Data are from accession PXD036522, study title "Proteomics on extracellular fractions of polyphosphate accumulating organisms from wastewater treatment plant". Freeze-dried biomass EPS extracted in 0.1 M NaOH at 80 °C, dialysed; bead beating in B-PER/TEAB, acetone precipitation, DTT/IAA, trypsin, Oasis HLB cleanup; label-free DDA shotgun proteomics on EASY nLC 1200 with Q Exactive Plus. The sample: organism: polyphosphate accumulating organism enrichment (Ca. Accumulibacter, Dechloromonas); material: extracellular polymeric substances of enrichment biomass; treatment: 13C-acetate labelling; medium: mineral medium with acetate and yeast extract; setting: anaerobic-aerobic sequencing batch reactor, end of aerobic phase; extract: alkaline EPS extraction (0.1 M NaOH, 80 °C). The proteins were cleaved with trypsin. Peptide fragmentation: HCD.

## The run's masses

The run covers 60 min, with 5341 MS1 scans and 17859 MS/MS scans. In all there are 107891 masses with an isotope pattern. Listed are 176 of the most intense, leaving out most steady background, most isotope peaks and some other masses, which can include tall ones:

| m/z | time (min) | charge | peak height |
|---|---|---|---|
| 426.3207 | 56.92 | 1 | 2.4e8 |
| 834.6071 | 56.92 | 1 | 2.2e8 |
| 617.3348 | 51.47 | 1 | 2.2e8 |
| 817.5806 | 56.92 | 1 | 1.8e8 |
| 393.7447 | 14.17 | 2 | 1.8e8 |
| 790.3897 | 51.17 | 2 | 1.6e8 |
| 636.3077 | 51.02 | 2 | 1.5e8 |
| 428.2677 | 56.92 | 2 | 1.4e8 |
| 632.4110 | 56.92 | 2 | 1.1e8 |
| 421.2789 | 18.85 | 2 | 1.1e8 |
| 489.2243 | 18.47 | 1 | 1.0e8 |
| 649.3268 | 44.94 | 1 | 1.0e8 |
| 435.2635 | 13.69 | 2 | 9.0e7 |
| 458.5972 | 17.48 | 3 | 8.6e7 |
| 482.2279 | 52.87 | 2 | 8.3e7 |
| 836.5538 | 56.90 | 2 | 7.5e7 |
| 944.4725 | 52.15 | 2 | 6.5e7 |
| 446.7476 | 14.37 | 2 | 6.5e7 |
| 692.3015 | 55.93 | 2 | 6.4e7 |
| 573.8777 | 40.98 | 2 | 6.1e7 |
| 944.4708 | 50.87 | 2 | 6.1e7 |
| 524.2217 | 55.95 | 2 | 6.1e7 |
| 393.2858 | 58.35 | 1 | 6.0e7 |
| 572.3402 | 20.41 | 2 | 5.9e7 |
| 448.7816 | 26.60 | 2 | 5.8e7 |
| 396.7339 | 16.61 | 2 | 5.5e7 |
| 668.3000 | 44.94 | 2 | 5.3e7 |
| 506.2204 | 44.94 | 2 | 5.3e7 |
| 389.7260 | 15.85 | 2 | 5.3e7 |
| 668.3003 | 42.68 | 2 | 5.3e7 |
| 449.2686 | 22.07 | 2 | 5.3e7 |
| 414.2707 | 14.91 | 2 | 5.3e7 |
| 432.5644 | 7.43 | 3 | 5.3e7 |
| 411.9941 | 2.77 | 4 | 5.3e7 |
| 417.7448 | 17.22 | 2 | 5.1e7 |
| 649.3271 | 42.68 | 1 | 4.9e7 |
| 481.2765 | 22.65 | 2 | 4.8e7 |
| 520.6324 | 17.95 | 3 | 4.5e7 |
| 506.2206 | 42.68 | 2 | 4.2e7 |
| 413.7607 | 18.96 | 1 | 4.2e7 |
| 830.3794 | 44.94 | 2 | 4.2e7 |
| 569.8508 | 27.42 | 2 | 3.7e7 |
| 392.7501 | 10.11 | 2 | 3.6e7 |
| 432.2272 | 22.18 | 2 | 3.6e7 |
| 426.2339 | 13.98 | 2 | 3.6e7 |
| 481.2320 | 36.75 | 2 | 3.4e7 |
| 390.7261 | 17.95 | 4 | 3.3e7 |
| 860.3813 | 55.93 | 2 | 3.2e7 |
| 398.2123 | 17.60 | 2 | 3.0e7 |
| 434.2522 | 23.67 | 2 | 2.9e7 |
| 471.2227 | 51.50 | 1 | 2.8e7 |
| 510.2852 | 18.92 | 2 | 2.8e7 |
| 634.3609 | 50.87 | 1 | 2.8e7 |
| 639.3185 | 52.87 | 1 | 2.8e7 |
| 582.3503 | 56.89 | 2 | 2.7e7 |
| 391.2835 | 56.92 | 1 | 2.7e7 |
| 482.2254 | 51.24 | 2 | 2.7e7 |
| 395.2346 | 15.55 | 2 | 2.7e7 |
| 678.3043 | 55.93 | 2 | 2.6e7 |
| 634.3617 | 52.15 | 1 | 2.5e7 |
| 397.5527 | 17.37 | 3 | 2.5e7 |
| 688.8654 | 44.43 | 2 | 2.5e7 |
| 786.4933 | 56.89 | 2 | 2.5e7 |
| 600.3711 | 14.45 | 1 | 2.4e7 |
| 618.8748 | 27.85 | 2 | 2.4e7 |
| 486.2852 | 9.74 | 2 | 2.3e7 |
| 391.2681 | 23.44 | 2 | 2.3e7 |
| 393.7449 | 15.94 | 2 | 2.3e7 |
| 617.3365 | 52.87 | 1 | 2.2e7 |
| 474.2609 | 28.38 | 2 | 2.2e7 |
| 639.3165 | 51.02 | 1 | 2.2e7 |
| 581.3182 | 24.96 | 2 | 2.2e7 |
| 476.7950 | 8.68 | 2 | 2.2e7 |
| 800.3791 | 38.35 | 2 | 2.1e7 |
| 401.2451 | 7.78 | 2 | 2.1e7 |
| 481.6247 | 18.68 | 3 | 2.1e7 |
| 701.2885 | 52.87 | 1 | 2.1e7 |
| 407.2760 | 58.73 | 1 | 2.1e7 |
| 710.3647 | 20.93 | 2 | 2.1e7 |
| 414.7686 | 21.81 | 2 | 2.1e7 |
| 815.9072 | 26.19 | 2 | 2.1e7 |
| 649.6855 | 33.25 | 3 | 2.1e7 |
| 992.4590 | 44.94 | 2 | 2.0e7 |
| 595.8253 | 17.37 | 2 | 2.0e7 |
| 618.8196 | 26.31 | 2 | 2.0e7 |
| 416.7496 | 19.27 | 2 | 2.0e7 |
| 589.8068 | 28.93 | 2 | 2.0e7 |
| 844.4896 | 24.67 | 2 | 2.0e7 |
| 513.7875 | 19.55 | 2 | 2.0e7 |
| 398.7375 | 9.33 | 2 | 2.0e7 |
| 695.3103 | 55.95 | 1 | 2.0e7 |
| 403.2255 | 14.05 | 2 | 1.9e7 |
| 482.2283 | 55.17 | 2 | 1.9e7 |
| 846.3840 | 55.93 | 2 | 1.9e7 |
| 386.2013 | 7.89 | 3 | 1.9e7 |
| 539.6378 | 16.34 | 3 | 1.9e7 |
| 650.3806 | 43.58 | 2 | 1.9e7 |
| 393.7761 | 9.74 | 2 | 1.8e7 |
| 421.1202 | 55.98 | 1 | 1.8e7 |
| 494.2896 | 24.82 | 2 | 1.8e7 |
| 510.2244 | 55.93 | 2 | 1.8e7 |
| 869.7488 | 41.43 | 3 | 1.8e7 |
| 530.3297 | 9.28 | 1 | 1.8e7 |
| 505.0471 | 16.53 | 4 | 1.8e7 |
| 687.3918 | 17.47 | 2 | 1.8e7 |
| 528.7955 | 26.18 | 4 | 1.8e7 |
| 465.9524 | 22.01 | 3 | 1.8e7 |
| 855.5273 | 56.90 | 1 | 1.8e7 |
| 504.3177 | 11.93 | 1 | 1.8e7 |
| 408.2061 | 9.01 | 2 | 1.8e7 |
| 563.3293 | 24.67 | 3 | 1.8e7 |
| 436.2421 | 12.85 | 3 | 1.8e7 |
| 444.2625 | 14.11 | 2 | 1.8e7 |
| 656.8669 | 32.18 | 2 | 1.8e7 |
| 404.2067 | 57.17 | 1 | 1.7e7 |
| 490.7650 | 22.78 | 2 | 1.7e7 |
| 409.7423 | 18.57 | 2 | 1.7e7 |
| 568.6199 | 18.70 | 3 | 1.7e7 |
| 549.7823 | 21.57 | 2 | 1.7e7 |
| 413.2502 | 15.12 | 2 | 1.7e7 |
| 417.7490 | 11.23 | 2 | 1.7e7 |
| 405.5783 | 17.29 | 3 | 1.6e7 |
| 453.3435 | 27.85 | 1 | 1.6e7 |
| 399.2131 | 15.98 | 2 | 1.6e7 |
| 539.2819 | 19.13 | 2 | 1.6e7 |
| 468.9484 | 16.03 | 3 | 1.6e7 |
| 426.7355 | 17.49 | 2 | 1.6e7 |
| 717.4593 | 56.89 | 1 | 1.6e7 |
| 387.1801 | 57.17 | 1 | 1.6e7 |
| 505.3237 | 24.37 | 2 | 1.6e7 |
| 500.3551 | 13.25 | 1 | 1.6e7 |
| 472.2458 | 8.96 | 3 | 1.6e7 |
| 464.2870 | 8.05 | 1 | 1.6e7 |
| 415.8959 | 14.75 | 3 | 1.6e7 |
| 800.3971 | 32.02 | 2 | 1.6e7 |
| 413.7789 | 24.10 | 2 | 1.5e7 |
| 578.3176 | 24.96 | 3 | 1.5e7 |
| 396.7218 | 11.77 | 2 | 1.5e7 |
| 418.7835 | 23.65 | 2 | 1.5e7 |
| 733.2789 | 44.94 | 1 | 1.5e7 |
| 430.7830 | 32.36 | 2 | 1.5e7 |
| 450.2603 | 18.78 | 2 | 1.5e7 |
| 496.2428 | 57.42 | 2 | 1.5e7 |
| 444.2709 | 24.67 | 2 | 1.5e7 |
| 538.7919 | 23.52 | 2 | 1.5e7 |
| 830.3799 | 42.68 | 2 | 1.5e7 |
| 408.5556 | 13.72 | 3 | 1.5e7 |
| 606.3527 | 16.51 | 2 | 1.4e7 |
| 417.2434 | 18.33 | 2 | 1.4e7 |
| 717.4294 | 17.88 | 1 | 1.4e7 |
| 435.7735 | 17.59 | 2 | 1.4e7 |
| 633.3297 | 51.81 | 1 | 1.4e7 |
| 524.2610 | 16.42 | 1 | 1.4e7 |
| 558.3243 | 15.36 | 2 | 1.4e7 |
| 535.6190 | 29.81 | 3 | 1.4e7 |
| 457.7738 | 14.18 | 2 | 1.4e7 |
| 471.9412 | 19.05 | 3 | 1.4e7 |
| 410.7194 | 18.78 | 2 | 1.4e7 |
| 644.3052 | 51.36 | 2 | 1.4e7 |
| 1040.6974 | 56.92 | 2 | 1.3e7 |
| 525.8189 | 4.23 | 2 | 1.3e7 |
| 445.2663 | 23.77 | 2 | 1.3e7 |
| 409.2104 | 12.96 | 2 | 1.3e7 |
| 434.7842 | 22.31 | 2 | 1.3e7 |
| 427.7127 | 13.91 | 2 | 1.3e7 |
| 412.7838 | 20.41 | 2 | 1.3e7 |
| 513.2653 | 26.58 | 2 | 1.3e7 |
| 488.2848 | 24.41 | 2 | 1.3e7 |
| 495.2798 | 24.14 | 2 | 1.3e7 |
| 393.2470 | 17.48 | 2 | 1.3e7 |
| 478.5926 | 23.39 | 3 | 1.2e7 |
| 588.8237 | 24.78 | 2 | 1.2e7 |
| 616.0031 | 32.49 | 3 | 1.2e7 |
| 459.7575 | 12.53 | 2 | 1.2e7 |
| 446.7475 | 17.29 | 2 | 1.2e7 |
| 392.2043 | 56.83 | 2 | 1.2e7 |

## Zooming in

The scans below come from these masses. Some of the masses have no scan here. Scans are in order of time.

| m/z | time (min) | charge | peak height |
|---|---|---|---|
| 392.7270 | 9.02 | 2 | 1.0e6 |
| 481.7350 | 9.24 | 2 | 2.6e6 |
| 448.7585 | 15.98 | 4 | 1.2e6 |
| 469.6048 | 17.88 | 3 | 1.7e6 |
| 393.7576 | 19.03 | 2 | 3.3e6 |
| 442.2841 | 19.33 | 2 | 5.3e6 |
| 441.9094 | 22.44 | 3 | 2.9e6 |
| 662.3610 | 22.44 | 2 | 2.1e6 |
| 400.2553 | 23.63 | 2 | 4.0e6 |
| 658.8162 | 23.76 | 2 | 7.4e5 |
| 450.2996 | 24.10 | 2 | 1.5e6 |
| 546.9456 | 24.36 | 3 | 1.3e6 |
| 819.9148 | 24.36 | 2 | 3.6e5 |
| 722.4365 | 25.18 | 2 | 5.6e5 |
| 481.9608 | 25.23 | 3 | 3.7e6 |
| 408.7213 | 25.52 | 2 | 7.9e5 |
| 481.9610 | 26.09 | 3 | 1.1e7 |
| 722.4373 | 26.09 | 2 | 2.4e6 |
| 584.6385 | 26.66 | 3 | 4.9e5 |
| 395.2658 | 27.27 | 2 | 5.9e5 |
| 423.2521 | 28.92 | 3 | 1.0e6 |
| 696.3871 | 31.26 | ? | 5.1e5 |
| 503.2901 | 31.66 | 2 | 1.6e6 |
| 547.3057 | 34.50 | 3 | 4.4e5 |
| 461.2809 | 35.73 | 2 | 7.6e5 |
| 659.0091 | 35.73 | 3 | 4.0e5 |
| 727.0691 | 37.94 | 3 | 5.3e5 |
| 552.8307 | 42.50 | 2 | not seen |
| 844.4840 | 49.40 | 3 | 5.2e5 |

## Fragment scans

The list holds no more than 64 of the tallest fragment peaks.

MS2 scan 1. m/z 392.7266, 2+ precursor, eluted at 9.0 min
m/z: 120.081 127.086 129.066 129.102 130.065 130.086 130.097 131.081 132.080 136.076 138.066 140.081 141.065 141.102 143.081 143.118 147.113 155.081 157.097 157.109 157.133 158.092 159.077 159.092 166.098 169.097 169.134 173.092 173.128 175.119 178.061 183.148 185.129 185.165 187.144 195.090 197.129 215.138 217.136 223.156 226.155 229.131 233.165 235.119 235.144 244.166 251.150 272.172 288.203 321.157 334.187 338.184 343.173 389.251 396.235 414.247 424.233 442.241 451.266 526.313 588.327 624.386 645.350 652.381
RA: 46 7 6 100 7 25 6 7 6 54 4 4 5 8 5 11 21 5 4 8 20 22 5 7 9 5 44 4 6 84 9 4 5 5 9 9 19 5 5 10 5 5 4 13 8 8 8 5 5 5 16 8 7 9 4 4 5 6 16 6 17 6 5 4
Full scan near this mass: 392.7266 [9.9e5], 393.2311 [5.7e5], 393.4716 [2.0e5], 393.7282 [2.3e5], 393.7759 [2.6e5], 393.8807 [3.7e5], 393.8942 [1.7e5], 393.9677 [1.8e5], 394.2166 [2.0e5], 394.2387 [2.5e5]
Top hit: no peptide assigned

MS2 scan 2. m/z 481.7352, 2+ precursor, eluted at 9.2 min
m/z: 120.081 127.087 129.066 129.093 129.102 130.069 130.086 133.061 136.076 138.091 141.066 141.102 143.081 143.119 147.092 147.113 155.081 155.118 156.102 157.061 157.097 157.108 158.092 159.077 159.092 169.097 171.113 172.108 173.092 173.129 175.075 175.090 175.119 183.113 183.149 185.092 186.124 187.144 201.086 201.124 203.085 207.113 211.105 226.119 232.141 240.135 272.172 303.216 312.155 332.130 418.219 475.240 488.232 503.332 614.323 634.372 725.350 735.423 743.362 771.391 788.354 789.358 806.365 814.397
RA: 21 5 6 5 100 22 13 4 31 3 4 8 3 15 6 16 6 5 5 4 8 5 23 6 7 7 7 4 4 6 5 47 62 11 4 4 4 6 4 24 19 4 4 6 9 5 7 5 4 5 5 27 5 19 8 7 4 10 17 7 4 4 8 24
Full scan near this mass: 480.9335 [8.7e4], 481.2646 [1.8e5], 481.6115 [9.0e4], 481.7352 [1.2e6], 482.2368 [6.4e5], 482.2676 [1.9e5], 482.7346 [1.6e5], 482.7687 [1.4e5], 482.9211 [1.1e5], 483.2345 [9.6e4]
Top hit: MAERGWGR
Probability: 99%
Explained peaks: [(157.108, "y1-18"), (158.092, "y1-17"), (159.092, "W immonium"), (175.090, "a2"), (175.119, "y1"), (203.085, "b2"), (232.141, "y2"), (332.130, "b3"), (418.219, "y3"), (475.240, "y4"), (488.232, "b4"), (614.323, "y5-17"), (743.362, "y6-17"), (788.354, "b7"), (814.397, "y7-17")]

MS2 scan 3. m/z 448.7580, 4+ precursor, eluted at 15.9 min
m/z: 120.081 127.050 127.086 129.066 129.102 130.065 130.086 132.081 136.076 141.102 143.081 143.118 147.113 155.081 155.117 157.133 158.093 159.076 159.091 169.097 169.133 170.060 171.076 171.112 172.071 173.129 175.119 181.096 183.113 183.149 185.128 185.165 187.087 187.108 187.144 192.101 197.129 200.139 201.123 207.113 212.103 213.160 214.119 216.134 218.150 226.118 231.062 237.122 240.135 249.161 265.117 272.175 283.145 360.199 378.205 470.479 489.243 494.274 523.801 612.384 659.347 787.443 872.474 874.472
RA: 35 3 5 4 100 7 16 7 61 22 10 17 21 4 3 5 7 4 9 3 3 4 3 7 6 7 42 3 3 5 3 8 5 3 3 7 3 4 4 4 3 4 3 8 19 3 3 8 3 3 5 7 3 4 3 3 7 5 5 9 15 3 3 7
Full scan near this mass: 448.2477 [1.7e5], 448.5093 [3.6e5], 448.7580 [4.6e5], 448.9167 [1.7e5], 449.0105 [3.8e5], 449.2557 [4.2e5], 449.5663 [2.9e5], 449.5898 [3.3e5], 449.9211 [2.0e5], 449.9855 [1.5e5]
Top hit: AAAVKTYLVSKGIEANR isolated at M+1
Probability: 99%
Explained peaks: [(136.076, "Y immonium"), (143.081, "b2"), (158.093, "y1-17"), (175.119, "y1"), (214.119, "b3"), (360.199, "y3"), (378.205, "internal TYL"), (489.243, "y4"), (494.274, "b10-17^2"), (659.347, "y6"), (787.443, "y7"), (874.472, "y8")]

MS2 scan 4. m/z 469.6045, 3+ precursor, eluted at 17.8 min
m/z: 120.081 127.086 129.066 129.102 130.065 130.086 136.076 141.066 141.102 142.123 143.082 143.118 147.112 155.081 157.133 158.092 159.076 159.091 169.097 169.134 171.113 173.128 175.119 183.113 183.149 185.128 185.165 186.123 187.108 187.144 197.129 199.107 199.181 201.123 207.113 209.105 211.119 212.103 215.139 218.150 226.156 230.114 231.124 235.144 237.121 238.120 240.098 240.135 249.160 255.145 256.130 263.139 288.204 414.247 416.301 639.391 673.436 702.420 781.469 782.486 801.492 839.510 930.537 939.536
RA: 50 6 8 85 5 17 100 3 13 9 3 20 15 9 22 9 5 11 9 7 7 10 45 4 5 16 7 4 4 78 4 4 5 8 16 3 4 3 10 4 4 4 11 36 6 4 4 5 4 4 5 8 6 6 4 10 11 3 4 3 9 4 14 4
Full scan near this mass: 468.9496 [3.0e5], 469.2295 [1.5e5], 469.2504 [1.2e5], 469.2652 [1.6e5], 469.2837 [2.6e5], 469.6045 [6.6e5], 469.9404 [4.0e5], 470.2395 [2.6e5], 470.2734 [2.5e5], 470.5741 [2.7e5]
Top hit: TIYVEQGTVLKR
Probability: 99%
Explained peaks: [(136.076, "Y immonium"), (158.092, "y1-17"), (175.119, "y1"), (187.144, "a2"), (197.129, "b2-18"), (215.139, "b2"), (416.301, "y3"), (673.436, "y6"), (801.492, "y7"), (930.537, "y8")]

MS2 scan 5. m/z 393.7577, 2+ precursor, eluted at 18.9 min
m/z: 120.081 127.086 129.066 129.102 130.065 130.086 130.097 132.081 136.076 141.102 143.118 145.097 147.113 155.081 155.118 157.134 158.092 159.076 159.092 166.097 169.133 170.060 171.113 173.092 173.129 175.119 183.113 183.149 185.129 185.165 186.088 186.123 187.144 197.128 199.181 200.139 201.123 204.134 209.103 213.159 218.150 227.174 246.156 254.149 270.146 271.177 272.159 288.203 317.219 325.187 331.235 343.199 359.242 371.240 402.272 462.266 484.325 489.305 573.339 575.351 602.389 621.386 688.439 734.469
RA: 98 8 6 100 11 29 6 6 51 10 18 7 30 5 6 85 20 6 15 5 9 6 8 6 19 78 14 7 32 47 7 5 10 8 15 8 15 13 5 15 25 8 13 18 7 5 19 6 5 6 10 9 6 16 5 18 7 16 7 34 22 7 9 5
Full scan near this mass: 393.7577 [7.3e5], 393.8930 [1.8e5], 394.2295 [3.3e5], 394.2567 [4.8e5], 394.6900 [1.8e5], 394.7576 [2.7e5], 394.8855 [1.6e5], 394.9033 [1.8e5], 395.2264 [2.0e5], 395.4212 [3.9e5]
Top hit: ALLSALAK
Probability: 99%
Explained peaks: [(129.102, "y1-18"), (130.086, "y1-17"), (147.113, "y1"), (157.134, "a2"), (185.129, "b2"), (200.139, "y2-18"), (201.123, "y2-17"), (218.150, "y2"), (254.149, "internal LSA-18"), (272.159, "internal LSA"), (331.235, "y3"), (343.199, "internal SALA"), (402.272, "y4"), (489.305, "y5"), (602.389, "y6")]

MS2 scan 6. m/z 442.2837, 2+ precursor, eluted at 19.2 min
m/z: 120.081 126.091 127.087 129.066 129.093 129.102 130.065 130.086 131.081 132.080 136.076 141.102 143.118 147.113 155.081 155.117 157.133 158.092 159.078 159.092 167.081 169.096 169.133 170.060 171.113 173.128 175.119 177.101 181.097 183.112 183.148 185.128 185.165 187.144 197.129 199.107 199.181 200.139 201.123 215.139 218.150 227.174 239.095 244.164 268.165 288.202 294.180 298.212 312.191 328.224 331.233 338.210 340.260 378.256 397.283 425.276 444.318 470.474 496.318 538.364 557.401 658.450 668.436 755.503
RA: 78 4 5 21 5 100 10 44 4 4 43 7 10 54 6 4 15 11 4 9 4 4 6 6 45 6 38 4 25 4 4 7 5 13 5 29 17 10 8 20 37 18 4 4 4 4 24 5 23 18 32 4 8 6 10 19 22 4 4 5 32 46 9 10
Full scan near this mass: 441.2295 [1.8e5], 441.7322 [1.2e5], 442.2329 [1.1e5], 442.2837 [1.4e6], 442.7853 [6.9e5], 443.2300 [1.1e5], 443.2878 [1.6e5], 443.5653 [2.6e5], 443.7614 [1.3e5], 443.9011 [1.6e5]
Top hit: GAPTLILAK
Probability: 99%
Explained peaks: [(129.066, "b2"), (129.102, "y1-18"), (130.086, "y1-17"), (147.113, "y1"), (200.139, "y2-18"), (201.123, "y2-17"), (218.150, "y2"), (294.180, "internal PTL-18"), (298.212, "internal ILA"), (312.191, "internal PTL"), (328.224, "internal TLI"), (331.233, "y3"), (340.260, "internal LIL"), (378.256, "y7^2"), (425.276, "internal PTLI"), (444.318, "y4"), (557.401, "y5"), (658.450, "y6"), (755.503, "y7")]

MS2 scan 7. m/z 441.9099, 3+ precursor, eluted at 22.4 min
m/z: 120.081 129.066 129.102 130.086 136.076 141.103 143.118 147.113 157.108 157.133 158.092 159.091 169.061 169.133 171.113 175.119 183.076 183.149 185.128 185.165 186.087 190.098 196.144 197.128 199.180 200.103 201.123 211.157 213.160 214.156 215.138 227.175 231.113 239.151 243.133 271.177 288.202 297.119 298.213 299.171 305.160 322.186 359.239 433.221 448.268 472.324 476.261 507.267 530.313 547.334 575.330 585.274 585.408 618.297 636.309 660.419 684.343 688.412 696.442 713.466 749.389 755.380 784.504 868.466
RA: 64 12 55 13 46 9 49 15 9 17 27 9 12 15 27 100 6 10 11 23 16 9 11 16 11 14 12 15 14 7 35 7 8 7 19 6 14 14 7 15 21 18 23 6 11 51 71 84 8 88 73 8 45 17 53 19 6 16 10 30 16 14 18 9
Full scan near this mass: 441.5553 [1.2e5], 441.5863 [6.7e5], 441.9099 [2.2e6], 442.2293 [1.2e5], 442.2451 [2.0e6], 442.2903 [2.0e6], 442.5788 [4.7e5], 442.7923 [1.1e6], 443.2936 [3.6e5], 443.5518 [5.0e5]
Top hit: RVYGVLEGQFR
Probability: 99%
Explained peaks: [(120.081, "b2-17^2"), (136.076, "Y immonium"), (157.108, "y1-18"), (158.092, "y1-17"), (175.119, "y1"), (185.165, "internal VL-28"), (186.087, "internal GQ"), (213.160, "internal VL"), (215.138, "internal LE-28"), (239.151, "b2-17"), (243.133, "internal LE"), (305.160, "y2-17"), (322.186, "y2"), (433.221, "y3-17"), (448.268, "a4"), (476.261, "b4"), (507.267, "y4"), (547.334, "a5"), (575.330, "b5"), (618.297, "y5-18"), (636.309, "y5"), (660.419, "a6"), (688.412, "b6"), (749.389, "y6")]

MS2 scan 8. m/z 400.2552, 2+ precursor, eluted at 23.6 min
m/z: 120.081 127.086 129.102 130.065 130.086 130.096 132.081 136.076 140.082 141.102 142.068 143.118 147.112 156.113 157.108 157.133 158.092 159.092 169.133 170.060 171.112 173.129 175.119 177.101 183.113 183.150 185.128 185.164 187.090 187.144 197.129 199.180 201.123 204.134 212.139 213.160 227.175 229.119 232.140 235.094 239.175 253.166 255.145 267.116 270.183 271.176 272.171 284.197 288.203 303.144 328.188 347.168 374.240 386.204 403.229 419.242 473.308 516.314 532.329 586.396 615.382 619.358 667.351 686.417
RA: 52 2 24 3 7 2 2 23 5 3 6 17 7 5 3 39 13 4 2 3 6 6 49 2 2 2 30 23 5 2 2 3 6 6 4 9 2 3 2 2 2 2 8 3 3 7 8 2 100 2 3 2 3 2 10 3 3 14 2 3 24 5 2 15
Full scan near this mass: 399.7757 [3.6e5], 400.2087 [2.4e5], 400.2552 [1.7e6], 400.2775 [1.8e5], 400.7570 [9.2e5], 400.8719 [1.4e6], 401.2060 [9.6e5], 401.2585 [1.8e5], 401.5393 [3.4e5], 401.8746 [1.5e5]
Top hit: LAVIDLR
Probability: 99%
Explained peaks: [(143.118, "internal AV-28"), (157.108, "y1-18"), (157.133, "a2"), (158.092, "y1-17"), (171.112, "internal AV"), (175.119, "y1"), (185.128, "b2"), (185.164, "internal VI-28"), (201.123, "internal ID-28"), (213.160, "internal VI"), (229.119, "internal ID"), (271.176, "y2-17"), (284.197, "b3"), (288.203, "y2"), (328.188, "internal VID"), (386.204, "y3-17"), (403.229, "y3"), (516.314, "y4"), (615.382, "y5"), (686.417, "y6")]

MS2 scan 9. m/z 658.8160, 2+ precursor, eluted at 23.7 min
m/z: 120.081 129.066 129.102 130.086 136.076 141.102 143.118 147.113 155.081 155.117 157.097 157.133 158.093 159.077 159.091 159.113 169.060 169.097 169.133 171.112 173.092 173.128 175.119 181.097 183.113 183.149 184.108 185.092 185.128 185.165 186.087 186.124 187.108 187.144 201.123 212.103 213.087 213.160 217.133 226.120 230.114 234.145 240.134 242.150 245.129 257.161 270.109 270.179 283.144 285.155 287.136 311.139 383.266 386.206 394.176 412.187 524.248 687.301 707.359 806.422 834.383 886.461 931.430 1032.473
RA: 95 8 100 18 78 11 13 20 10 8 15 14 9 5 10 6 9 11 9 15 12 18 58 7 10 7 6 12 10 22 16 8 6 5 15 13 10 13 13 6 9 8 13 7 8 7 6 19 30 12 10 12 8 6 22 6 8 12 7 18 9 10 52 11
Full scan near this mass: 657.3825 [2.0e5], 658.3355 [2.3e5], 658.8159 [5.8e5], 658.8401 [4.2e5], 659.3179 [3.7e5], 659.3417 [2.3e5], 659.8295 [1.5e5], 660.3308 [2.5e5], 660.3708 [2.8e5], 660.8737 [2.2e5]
Top hit: VGQTPFYAYDR
Probability: 99%
Explained peaks: [(120.081, "F immonium"), (129.102, "a2"), (136.076, "Y immonium"), (157.097, "b2"), (158.093, "y1-17"), (175.119, "y1"), (186.087, "internal GQ"), (212.103, "internal QT-18"), (217.133, "internal PF-28"), (230.114, "internal QT"), (245.129, "internal PF"), (257.161, "a3"), (283.144, "internal FY-28"), (285.155, "b3"), (287.136, "internal GQT"), (311.139, "internal FY"), (386.206, "b4"), (524.248, "y4"), (687.301, "y5"), (834.383, "y6"), (931.430, "y7"), (1032.473, "y8")]

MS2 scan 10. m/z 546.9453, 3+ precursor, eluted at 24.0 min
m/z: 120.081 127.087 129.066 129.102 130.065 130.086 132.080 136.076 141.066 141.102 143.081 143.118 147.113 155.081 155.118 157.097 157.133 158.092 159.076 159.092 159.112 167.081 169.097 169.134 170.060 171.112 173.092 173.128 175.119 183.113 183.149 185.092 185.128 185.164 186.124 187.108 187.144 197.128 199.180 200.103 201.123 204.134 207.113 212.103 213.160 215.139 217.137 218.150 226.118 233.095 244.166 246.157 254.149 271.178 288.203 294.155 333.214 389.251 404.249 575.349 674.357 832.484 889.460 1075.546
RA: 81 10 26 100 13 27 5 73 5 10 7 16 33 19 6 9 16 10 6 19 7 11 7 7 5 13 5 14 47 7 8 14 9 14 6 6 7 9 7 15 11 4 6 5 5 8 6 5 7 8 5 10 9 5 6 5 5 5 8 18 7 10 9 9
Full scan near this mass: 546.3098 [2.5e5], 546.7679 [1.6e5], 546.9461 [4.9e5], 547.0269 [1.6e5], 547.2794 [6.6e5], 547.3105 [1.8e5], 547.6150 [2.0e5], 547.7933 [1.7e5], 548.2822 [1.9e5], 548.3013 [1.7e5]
Top hit: AGAAGVHWEDQLASVK
Probability: 90%
Explained peaks: [(129.066, "b2"), (129.102, "y1-18"), (130.086, "y1-17"), (147.113, "y1"), (159.092, "W immonium"), (200.103, "b3"), (333.214, "y3"), (404.249, "y4"), (889.460, "y8"), (1075.546, "y9")]

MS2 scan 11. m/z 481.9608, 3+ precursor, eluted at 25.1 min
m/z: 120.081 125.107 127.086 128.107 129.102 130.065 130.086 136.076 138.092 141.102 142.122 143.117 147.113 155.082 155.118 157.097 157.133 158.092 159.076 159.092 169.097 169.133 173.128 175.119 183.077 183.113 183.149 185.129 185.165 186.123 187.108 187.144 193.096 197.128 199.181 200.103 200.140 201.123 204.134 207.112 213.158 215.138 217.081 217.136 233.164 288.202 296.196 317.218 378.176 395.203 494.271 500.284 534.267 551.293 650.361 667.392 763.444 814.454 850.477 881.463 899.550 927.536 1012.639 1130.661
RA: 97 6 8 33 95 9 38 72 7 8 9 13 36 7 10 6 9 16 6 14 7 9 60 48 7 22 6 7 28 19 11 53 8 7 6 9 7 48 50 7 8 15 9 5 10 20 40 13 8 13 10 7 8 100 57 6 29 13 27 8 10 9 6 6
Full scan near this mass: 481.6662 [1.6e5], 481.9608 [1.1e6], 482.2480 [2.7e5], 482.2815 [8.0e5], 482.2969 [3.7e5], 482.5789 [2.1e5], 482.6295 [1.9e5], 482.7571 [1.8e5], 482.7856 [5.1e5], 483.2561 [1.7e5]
Top hit: VTLFSARPGVVIGK
Probability: 90%
Explained peaks: [(120.081, "F immonium"), (129.102, "y1-18"), (130.086, "y1-17"), (147.113, "y1"), (173.128, "a2"), (183.113, "b2-18"), (186.123, "y2-18"), (187.108, "y2-17"), (201.123, "b2"), (204.134, "y2"), (296.196, "b3-18"), (317.218, "y3"), (1130.661, "y11")]

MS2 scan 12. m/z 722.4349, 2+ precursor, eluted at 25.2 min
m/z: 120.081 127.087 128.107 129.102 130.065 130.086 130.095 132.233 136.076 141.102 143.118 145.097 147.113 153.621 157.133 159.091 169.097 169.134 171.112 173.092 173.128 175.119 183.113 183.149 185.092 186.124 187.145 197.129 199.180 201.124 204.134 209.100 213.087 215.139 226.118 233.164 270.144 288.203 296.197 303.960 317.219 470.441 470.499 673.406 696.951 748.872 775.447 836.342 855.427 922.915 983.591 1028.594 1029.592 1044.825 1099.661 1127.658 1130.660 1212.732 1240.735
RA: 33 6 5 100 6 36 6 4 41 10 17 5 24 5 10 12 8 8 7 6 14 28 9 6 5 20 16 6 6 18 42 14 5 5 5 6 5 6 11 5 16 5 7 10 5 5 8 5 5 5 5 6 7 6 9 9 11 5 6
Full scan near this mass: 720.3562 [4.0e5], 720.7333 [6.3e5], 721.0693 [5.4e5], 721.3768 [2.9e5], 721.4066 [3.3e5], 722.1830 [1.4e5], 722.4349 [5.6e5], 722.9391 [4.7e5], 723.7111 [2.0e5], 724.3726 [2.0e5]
Same neutral mass as scan 11, at another charge and at about the same time. Recurring here: scan 11's b2, y1, y2, y3 and y11.
Top hit: VTLFSARPGVVIGK
Probability: 99%
Explained peaks: [(120.081, "F immonium"), (129.102, "y1-18"), (130.086, "y1-17"), (147.113, "y1"), (173.128, "a2"), (183.113, "b2-18"), (186.124, "y2-18"), (201.124, "b2"), (204.134, "y2"), (296.197, "b3-18"), (317.219, "y3"), (775.447, "b7"), (983.591, "y10"), (1028.594, "b10"), (1029.592, "b10 iso1"), (1099.661, "a11"), (1127.658, "b11"), (1130.660, "y11"), (1240.735, "b12")]

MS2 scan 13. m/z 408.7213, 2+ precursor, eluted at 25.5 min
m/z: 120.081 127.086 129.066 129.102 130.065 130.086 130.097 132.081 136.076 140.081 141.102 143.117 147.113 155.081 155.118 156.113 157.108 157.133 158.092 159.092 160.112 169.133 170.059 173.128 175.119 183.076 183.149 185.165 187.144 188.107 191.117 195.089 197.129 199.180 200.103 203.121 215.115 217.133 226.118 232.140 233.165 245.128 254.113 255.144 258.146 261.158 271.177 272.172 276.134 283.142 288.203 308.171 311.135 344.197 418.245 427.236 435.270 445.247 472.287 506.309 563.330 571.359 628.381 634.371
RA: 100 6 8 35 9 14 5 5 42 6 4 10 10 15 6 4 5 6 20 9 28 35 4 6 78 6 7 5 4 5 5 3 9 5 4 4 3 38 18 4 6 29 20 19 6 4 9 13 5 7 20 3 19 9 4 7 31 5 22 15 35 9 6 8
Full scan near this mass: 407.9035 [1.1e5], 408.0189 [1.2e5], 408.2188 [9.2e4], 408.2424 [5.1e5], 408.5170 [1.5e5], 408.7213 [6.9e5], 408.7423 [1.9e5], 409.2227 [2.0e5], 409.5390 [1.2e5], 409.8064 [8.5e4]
Top hit: (pyro)-QAAGAFLR
Probability: 99%
Explained peaks: [(120.081, "F immonium"), (129.066, "internal AG"), (155.081, "a2"), (157.108, "y1-18"), (158.092, "y1-17"), (175.119, "y1"), (183.076, "b2"), (200.103, "internal AAG"), (226.118, "a3"), (233.165, "internal FL-28"), (254.113, "b3"), (261.158, "internal FL"), (271.177, "y2-17"), (276.134, "internal GAF"), (283.142, "a4"), (288.203, "y2"), (311.135, "b4"), (418.245, "y3-17"), (435.270, "y3"), (506.309, "y4"), (563.330, "y5"), (634.371, "y6")]

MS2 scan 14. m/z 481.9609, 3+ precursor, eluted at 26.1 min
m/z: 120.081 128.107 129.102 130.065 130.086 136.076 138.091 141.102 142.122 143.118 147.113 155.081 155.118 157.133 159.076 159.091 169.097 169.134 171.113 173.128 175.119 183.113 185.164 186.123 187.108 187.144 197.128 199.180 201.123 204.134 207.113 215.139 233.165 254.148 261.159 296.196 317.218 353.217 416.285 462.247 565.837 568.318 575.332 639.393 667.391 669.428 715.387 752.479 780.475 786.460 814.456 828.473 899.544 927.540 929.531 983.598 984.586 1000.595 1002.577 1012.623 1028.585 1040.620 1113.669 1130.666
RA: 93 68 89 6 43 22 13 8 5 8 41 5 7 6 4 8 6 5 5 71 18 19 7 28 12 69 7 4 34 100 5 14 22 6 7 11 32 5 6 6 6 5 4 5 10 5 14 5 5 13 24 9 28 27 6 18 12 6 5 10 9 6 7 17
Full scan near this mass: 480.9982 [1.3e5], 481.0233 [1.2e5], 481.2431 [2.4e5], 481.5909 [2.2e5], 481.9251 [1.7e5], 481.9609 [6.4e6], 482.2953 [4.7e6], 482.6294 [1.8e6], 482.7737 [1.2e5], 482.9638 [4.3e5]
Same precursor as scan 11. Shared peaks include that scan's b2, y1, y2, y3 and y11.
Top hit: VTLFSARPGVVIGK
Probability: 99%
Explained peaks: [(120.081, "F immonium"), (129.102, "y1-18"), (130.086, "y1-17"), (143.118, "internal IG-28"), (147.113, "y1"), (155.081, "internal PG"), (159.076, "internal SA"), (171.113, "internal IG"), (173.128, "a2"), (183.113, "b2-18"), (186.123, "y2-18"), (187.108, "y2-17"), (187.144, "internal TL-28"), (197.128, "internal TL-18"), (201.123, "b2"), (204.134, "y2"), (215.139, "internal TL"), (233.165, "internal LF-28"), (254.148, "internal PGV"), (261.159, "internal LF"), (296.196, "b3-18"), (317.218, "y3"), (353.217, "internal PGVV"), (416.285, "y4"), (462.247, "internal FSAR"), (565.837, "y11^2"), (669.428, "y7"), (983.598, "y10"), (1000.595, "a10"), (1028.585, "b10"), (1130.666, "y11")]

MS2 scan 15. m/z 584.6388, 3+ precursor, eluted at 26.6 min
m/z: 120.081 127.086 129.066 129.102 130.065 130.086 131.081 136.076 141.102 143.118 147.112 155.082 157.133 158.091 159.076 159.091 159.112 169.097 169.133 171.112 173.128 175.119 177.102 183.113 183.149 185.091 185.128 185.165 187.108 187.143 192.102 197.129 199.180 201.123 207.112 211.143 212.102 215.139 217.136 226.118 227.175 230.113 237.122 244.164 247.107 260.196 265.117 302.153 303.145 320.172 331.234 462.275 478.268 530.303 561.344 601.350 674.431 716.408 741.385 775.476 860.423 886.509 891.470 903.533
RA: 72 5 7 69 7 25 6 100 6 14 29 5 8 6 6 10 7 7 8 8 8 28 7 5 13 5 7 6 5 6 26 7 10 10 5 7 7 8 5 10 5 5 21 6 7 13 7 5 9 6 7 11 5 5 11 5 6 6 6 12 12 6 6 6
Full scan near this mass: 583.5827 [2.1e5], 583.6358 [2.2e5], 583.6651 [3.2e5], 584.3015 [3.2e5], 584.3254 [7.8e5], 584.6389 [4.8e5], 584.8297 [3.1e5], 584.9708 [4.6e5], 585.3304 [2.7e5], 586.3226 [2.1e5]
Top hit: YRPIAGSDPQQFMLK isolated at M+1
Probability: 85%
Explained peaks: [(120.081, "F immonium"), (129.102, "y1-18"), (130.086, "y1-17"), (136.076, "Y immonium"), (147.112, "y1"), (260.196, "y2"), (303.145, "b2-17"), (320.172, "b2"), (530.303, "b4"), (601.350, "b5"), (860.423, "b8"), (891.470, "y7")]

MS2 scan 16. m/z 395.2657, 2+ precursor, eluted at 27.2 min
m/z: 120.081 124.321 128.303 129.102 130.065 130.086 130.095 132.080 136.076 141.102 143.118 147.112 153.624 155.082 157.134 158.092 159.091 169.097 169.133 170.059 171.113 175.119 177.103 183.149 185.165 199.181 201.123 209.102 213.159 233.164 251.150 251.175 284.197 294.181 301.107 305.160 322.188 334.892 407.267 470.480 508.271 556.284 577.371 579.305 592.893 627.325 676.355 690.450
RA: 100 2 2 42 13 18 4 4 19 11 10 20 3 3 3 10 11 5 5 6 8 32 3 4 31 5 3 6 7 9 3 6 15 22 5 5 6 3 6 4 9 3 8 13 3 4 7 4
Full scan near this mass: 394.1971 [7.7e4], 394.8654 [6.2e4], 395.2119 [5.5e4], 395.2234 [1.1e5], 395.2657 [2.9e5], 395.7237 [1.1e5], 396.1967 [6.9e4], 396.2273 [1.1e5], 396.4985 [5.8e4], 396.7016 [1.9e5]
Top hit: VIGIIFK
Probability: 95%
Explained peaks: [(120.081, "F immonium"), (129.102, "y1-18"), (130.086, "y1-17"), (143.118, "internal IG-28"), (147.112, "y1"), (171.113, "internal IG"), (185.165, "a2"), (213.159, "b2"), (284.197, "internal IGI"), (294.181, "y2"), (407.267, "y3"), (577.371, "y5"), (690.450, "y6")]

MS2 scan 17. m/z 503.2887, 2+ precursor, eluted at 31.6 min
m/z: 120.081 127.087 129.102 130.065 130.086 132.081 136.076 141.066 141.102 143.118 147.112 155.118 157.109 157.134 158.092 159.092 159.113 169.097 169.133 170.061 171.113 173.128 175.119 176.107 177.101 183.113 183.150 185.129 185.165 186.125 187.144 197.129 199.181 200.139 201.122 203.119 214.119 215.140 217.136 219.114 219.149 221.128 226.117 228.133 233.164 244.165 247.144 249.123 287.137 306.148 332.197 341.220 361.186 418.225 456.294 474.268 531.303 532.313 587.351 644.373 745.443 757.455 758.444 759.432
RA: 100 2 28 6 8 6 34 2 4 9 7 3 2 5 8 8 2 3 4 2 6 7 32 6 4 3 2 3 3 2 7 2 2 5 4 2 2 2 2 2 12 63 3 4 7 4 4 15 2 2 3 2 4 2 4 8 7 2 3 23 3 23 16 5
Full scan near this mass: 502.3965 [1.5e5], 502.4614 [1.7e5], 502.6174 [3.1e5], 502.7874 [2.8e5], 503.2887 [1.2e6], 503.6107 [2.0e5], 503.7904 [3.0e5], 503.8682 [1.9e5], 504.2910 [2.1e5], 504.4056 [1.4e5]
Top hit: TFLGLGLER
Probability: 99%
Explained peaks: [(120.081, "F immonium"), (143.118, "internal LG-28"), (157.109, "y1-18"), (158.092, "y1-17"), (171.113, "internal LG"), (175.119, "y1"), (221.128, "a2"), (228.133, "internal GLG"), (249.123, "b2"), (287.137, "y2-17"), (341.220, "internal LGLG"), (474.268, "y4"), (532.313, "b5"), (587.351, "y5"), (644.373, "y6"), (757.455, "y7")]

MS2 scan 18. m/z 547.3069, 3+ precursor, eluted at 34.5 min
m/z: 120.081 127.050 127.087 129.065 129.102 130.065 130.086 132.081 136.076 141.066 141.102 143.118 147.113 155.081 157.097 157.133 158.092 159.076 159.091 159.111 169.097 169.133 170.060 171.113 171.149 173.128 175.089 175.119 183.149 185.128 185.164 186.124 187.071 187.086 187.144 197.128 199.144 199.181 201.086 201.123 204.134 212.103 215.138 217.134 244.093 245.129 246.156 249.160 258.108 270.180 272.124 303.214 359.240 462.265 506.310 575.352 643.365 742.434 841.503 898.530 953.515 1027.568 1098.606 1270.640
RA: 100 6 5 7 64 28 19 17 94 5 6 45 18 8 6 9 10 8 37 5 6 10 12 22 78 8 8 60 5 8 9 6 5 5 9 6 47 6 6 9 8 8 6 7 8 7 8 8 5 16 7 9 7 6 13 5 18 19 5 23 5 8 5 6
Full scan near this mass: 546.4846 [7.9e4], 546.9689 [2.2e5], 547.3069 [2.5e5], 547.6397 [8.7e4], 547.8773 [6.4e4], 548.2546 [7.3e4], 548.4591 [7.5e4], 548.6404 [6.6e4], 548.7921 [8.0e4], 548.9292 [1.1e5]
Top hit: VVAVGDAEGVVHFLAR isolated at M+1
Probability: 99%
Explained peaks: [(120.081, "F immonium"), (129.102, "internal VG-28"), (143.118, "internal VA-28"), (157.097, "internal VG"), (157.133, "internal LA-28"), (158.092, "y1-17"), (159.076, "internal DA-28"), (171.113, "internal VA"), (171.149, "a2"), (175.119, "y1"), (185.128, "internal LA"), (187.071, "internal DA"), (199.144, "b2"), (201.086, "internal AE"), (244.093, "internal GDA"), (246.156, "y2"), (258.108, "internal AEG"), (270.180, "b3"), (272.124, "internal VGD"), (359.240, "y3"), (506.310, "y4"), (643.365, "y5"), (742.434, "y6"), (841.503, "y7"), (898.530, "y8"), (1027.568, "y9"), (1098.606, "y10"), (1270.640, "y12")]

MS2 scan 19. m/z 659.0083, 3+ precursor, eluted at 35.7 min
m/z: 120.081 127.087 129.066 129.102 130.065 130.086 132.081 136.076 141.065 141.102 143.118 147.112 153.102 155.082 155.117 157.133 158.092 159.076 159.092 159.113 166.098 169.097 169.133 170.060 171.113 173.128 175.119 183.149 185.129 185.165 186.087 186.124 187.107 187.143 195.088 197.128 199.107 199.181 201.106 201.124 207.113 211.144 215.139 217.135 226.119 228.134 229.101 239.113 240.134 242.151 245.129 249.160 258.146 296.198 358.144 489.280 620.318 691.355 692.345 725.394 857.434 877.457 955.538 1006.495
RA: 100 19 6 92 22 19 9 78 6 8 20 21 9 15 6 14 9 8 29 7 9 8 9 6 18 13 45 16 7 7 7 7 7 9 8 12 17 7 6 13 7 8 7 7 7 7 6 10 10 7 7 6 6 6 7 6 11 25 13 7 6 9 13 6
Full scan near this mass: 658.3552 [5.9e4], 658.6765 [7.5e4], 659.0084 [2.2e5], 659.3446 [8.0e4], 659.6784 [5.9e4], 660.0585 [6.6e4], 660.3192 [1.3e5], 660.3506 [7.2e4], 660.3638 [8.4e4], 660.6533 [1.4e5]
Top hit: VASIQAGLPMESVAMQVSR isolated at M+1
Probability: 85%
Explained peaks: [(143.118, "a2"), (153.102, "b2-18"), (158.092, "y1-17"), (171.113, "b2"), (175.119, "y1"), (240.134, "b3-18"), (258.146, "b3"), (489.280, "y4"), (620.318, "y5"), (691.355, "y6"), (877.457, "y8"), (1006.495, "y9")]

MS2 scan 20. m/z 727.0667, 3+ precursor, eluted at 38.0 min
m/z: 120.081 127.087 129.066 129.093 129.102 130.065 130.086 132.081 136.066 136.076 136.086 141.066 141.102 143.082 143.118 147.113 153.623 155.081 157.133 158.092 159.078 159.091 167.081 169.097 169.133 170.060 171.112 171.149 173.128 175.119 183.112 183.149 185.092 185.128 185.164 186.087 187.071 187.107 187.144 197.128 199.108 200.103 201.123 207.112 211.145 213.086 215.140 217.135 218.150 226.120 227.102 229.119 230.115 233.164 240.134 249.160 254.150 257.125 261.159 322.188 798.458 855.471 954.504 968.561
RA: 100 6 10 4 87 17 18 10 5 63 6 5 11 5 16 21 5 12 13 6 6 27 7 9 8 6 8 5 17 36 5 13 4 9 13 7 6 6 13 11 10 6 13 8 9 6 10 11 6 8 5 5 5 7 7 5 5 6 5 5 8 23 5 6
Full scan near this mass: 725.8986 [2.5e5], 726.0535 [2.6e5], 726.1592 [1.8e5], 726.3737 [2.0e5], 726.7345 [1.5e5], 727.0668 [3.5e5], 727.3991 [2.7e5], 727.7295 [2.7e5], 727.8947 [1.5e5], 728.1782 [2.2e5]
Top hit: APMRVAVTGAAGQIGYSLLFR isolated at M+1
Probability: 75%
Explained peaks: [(120.081, "F immonium"), (136.076, "Y immonium"), (141.102, "a2"), (158.092, "y1-17"), (169.097, "b2"), (175.119, "y1"), (200.103, "internal GAA"), (230.115, "internal TGA"), (257.125, "internal AGQ"), (322.188, "y2"), (798.458, "y6"), (855.471, "y7"), (954.504, "b10"), (968.561, "y8")]

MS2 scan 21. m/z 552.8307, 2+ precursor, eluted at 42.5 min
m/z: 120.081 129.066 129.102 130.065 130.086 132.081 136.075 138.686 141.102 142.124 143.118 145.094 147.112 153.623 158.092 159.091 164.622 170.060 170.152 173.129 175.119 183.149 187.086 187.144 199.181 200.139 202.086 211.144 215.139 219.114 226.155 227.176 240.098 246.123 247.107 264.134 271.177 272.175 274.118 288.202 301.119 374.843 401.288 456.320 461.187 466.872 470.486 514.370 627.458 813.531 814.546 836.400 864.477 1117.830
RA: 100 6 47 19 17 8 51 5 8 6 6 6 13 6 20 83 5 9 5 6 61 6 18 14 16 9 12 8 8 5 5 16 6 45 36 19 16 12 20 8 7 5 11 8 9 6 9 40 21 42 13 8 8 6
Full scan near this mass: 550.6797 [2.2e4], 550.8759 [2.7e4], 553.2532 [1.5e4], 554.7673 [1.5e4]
Top hit: QYWILLLR
Probability: 99%
Explained peaks: [(136.075, "Y immonium"), (158.092, "y1-17"), (159.091, "W immonium"), (175.119, "y1"), (199.181, "internal IL-28"), (227.176, "internal IL"), (264.134, "a2"), (271.177, "y2-17"), (274.118, "b2-18"), (288.202, "y2"), (401.288, "y3"), (461.187, "b3-17"), (514.370, "y4"), (627.458, "y5"), (813.531, "y6")]

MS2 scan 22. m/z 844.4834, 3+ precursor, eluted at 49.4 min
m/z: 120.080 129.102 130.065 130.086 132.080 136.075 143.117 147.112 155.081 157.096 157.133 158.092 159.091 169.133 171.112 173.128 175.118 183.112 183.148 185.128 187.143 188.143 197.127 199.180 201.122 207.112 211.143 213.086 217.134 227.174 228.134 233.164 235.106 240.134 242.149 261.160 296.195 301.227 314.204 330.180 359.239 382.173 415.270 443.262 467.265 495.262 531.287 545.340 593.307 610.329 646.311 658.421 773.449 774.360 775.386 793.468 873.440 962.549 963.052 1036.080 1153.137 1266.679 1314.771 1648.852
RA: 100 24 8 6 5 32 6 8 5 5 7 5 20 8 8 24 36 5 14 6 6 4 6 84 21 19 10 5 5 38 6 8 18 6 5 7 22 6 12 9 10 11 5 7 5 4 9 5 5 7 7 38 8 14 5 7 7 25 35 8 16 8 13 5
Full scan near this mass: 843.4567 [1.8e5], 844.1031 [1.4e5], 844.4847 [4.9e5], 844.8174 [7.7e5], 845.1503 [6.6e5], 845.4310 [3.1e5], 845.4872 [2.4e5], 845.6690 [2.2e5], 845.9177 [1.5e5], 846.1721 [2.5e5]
Top hit: IISFFPLENRPALFLDLSVALR
Probability: 90%
Explained peaks: [(120.080, "F immonium"), (143.117, "internal VA-28"), (157.133, "internal AL-28"), (158.092, "y1-17"), (171.112, "internal VA"), (173.128, "internal IS-28"), (175.118, "y1"), (183.112, "internal IS-18"), (183.148, "internal PL-28"), (185.128, "internal AL"), (199.180, "a2"), (201.122, "internal IS"), (207.112, "internal SF-28"), (211.143, "internal PL"), (227.174, "b2"), (233.164, "internal LF-28"), (235.106, "internal SF"), (261.160, "internal LF"), (296.195, "b3-18"), (314.204, "b3"), (359.239, "y3"), (382.173, "internal SFF"), (443.262, "b4-18"), (545.340, "y5"), (610.329, "internal PLENR"), (658.421, "y6"), (773.449, "y7"), (962.549, "y17^2"), (963.052, "y17^2 iso1"), (1036.080, "y18^2"), (1153.137, "y20^2"), (1314.771, "y12")]

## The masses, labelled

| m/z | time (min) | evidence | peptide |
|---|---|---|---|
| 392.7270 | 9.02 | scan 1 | not assigned |
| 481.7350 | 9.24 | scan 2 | MAERGWGR |
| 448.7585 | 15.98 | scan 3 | AAAVKTYLVSKGIEANR isolated at M+1 |
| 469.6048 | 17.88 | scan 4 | TIYVEQGTVLKR |
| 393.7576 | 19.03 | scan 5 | ALLSALAK |
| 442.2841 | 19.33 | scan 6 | GAPTLILAK |
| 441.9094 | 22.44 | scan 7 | RVYGVLEGQFR |
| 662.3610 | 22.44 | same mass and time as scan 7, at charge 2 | RVYGVLEGQFR |
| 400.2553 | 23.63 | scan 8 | LAVIDLR |
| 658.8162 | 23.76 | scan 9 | VGQTPFYAYDR |
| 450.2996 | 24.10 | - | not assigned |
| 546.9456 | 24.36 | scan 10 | AGAAGVHWEDQLASVK |
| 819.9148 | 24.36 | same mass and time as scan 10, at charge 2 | AGAAGVHWEDQLASVK |
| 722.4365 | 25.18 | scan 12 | VTLFSARPGVVIGK |
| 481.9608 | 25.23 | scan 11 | VTLFSARPGVVIGK |
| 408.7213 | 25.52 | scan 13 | (pyro)-QAAGAFLR |
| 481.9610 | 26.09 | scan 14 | VTLFSARPGVVIGK |
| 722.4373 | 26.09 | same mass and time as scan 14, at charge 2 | VTLFSARPGVVIGK |
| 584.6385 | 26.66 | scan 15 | YRPIAGSDPQQFMLK isolated at M+1 |
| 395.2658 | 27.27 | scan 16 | VIGIIFK |
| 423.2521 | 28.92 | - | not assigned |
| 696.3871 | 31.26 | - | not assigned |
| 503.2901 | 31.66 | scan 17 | TFLGLGLER |
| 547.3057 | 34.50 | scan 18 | VVAVGDAEGVVHFLAR isolated at M+1 |
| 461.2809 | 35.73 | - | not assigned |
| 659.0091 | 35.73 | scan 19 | VASIQAGLPMESVAMQVSR isolated at M+1 |
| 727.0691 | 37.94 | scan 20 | APMRVAVTGAAGQIGYSLLFR isolated at M+1 (uncertain) |
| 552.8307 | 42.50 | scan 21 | QYWILLLR |
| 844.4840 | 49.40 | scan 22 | IISFFPLENRPALFLDLSVALR |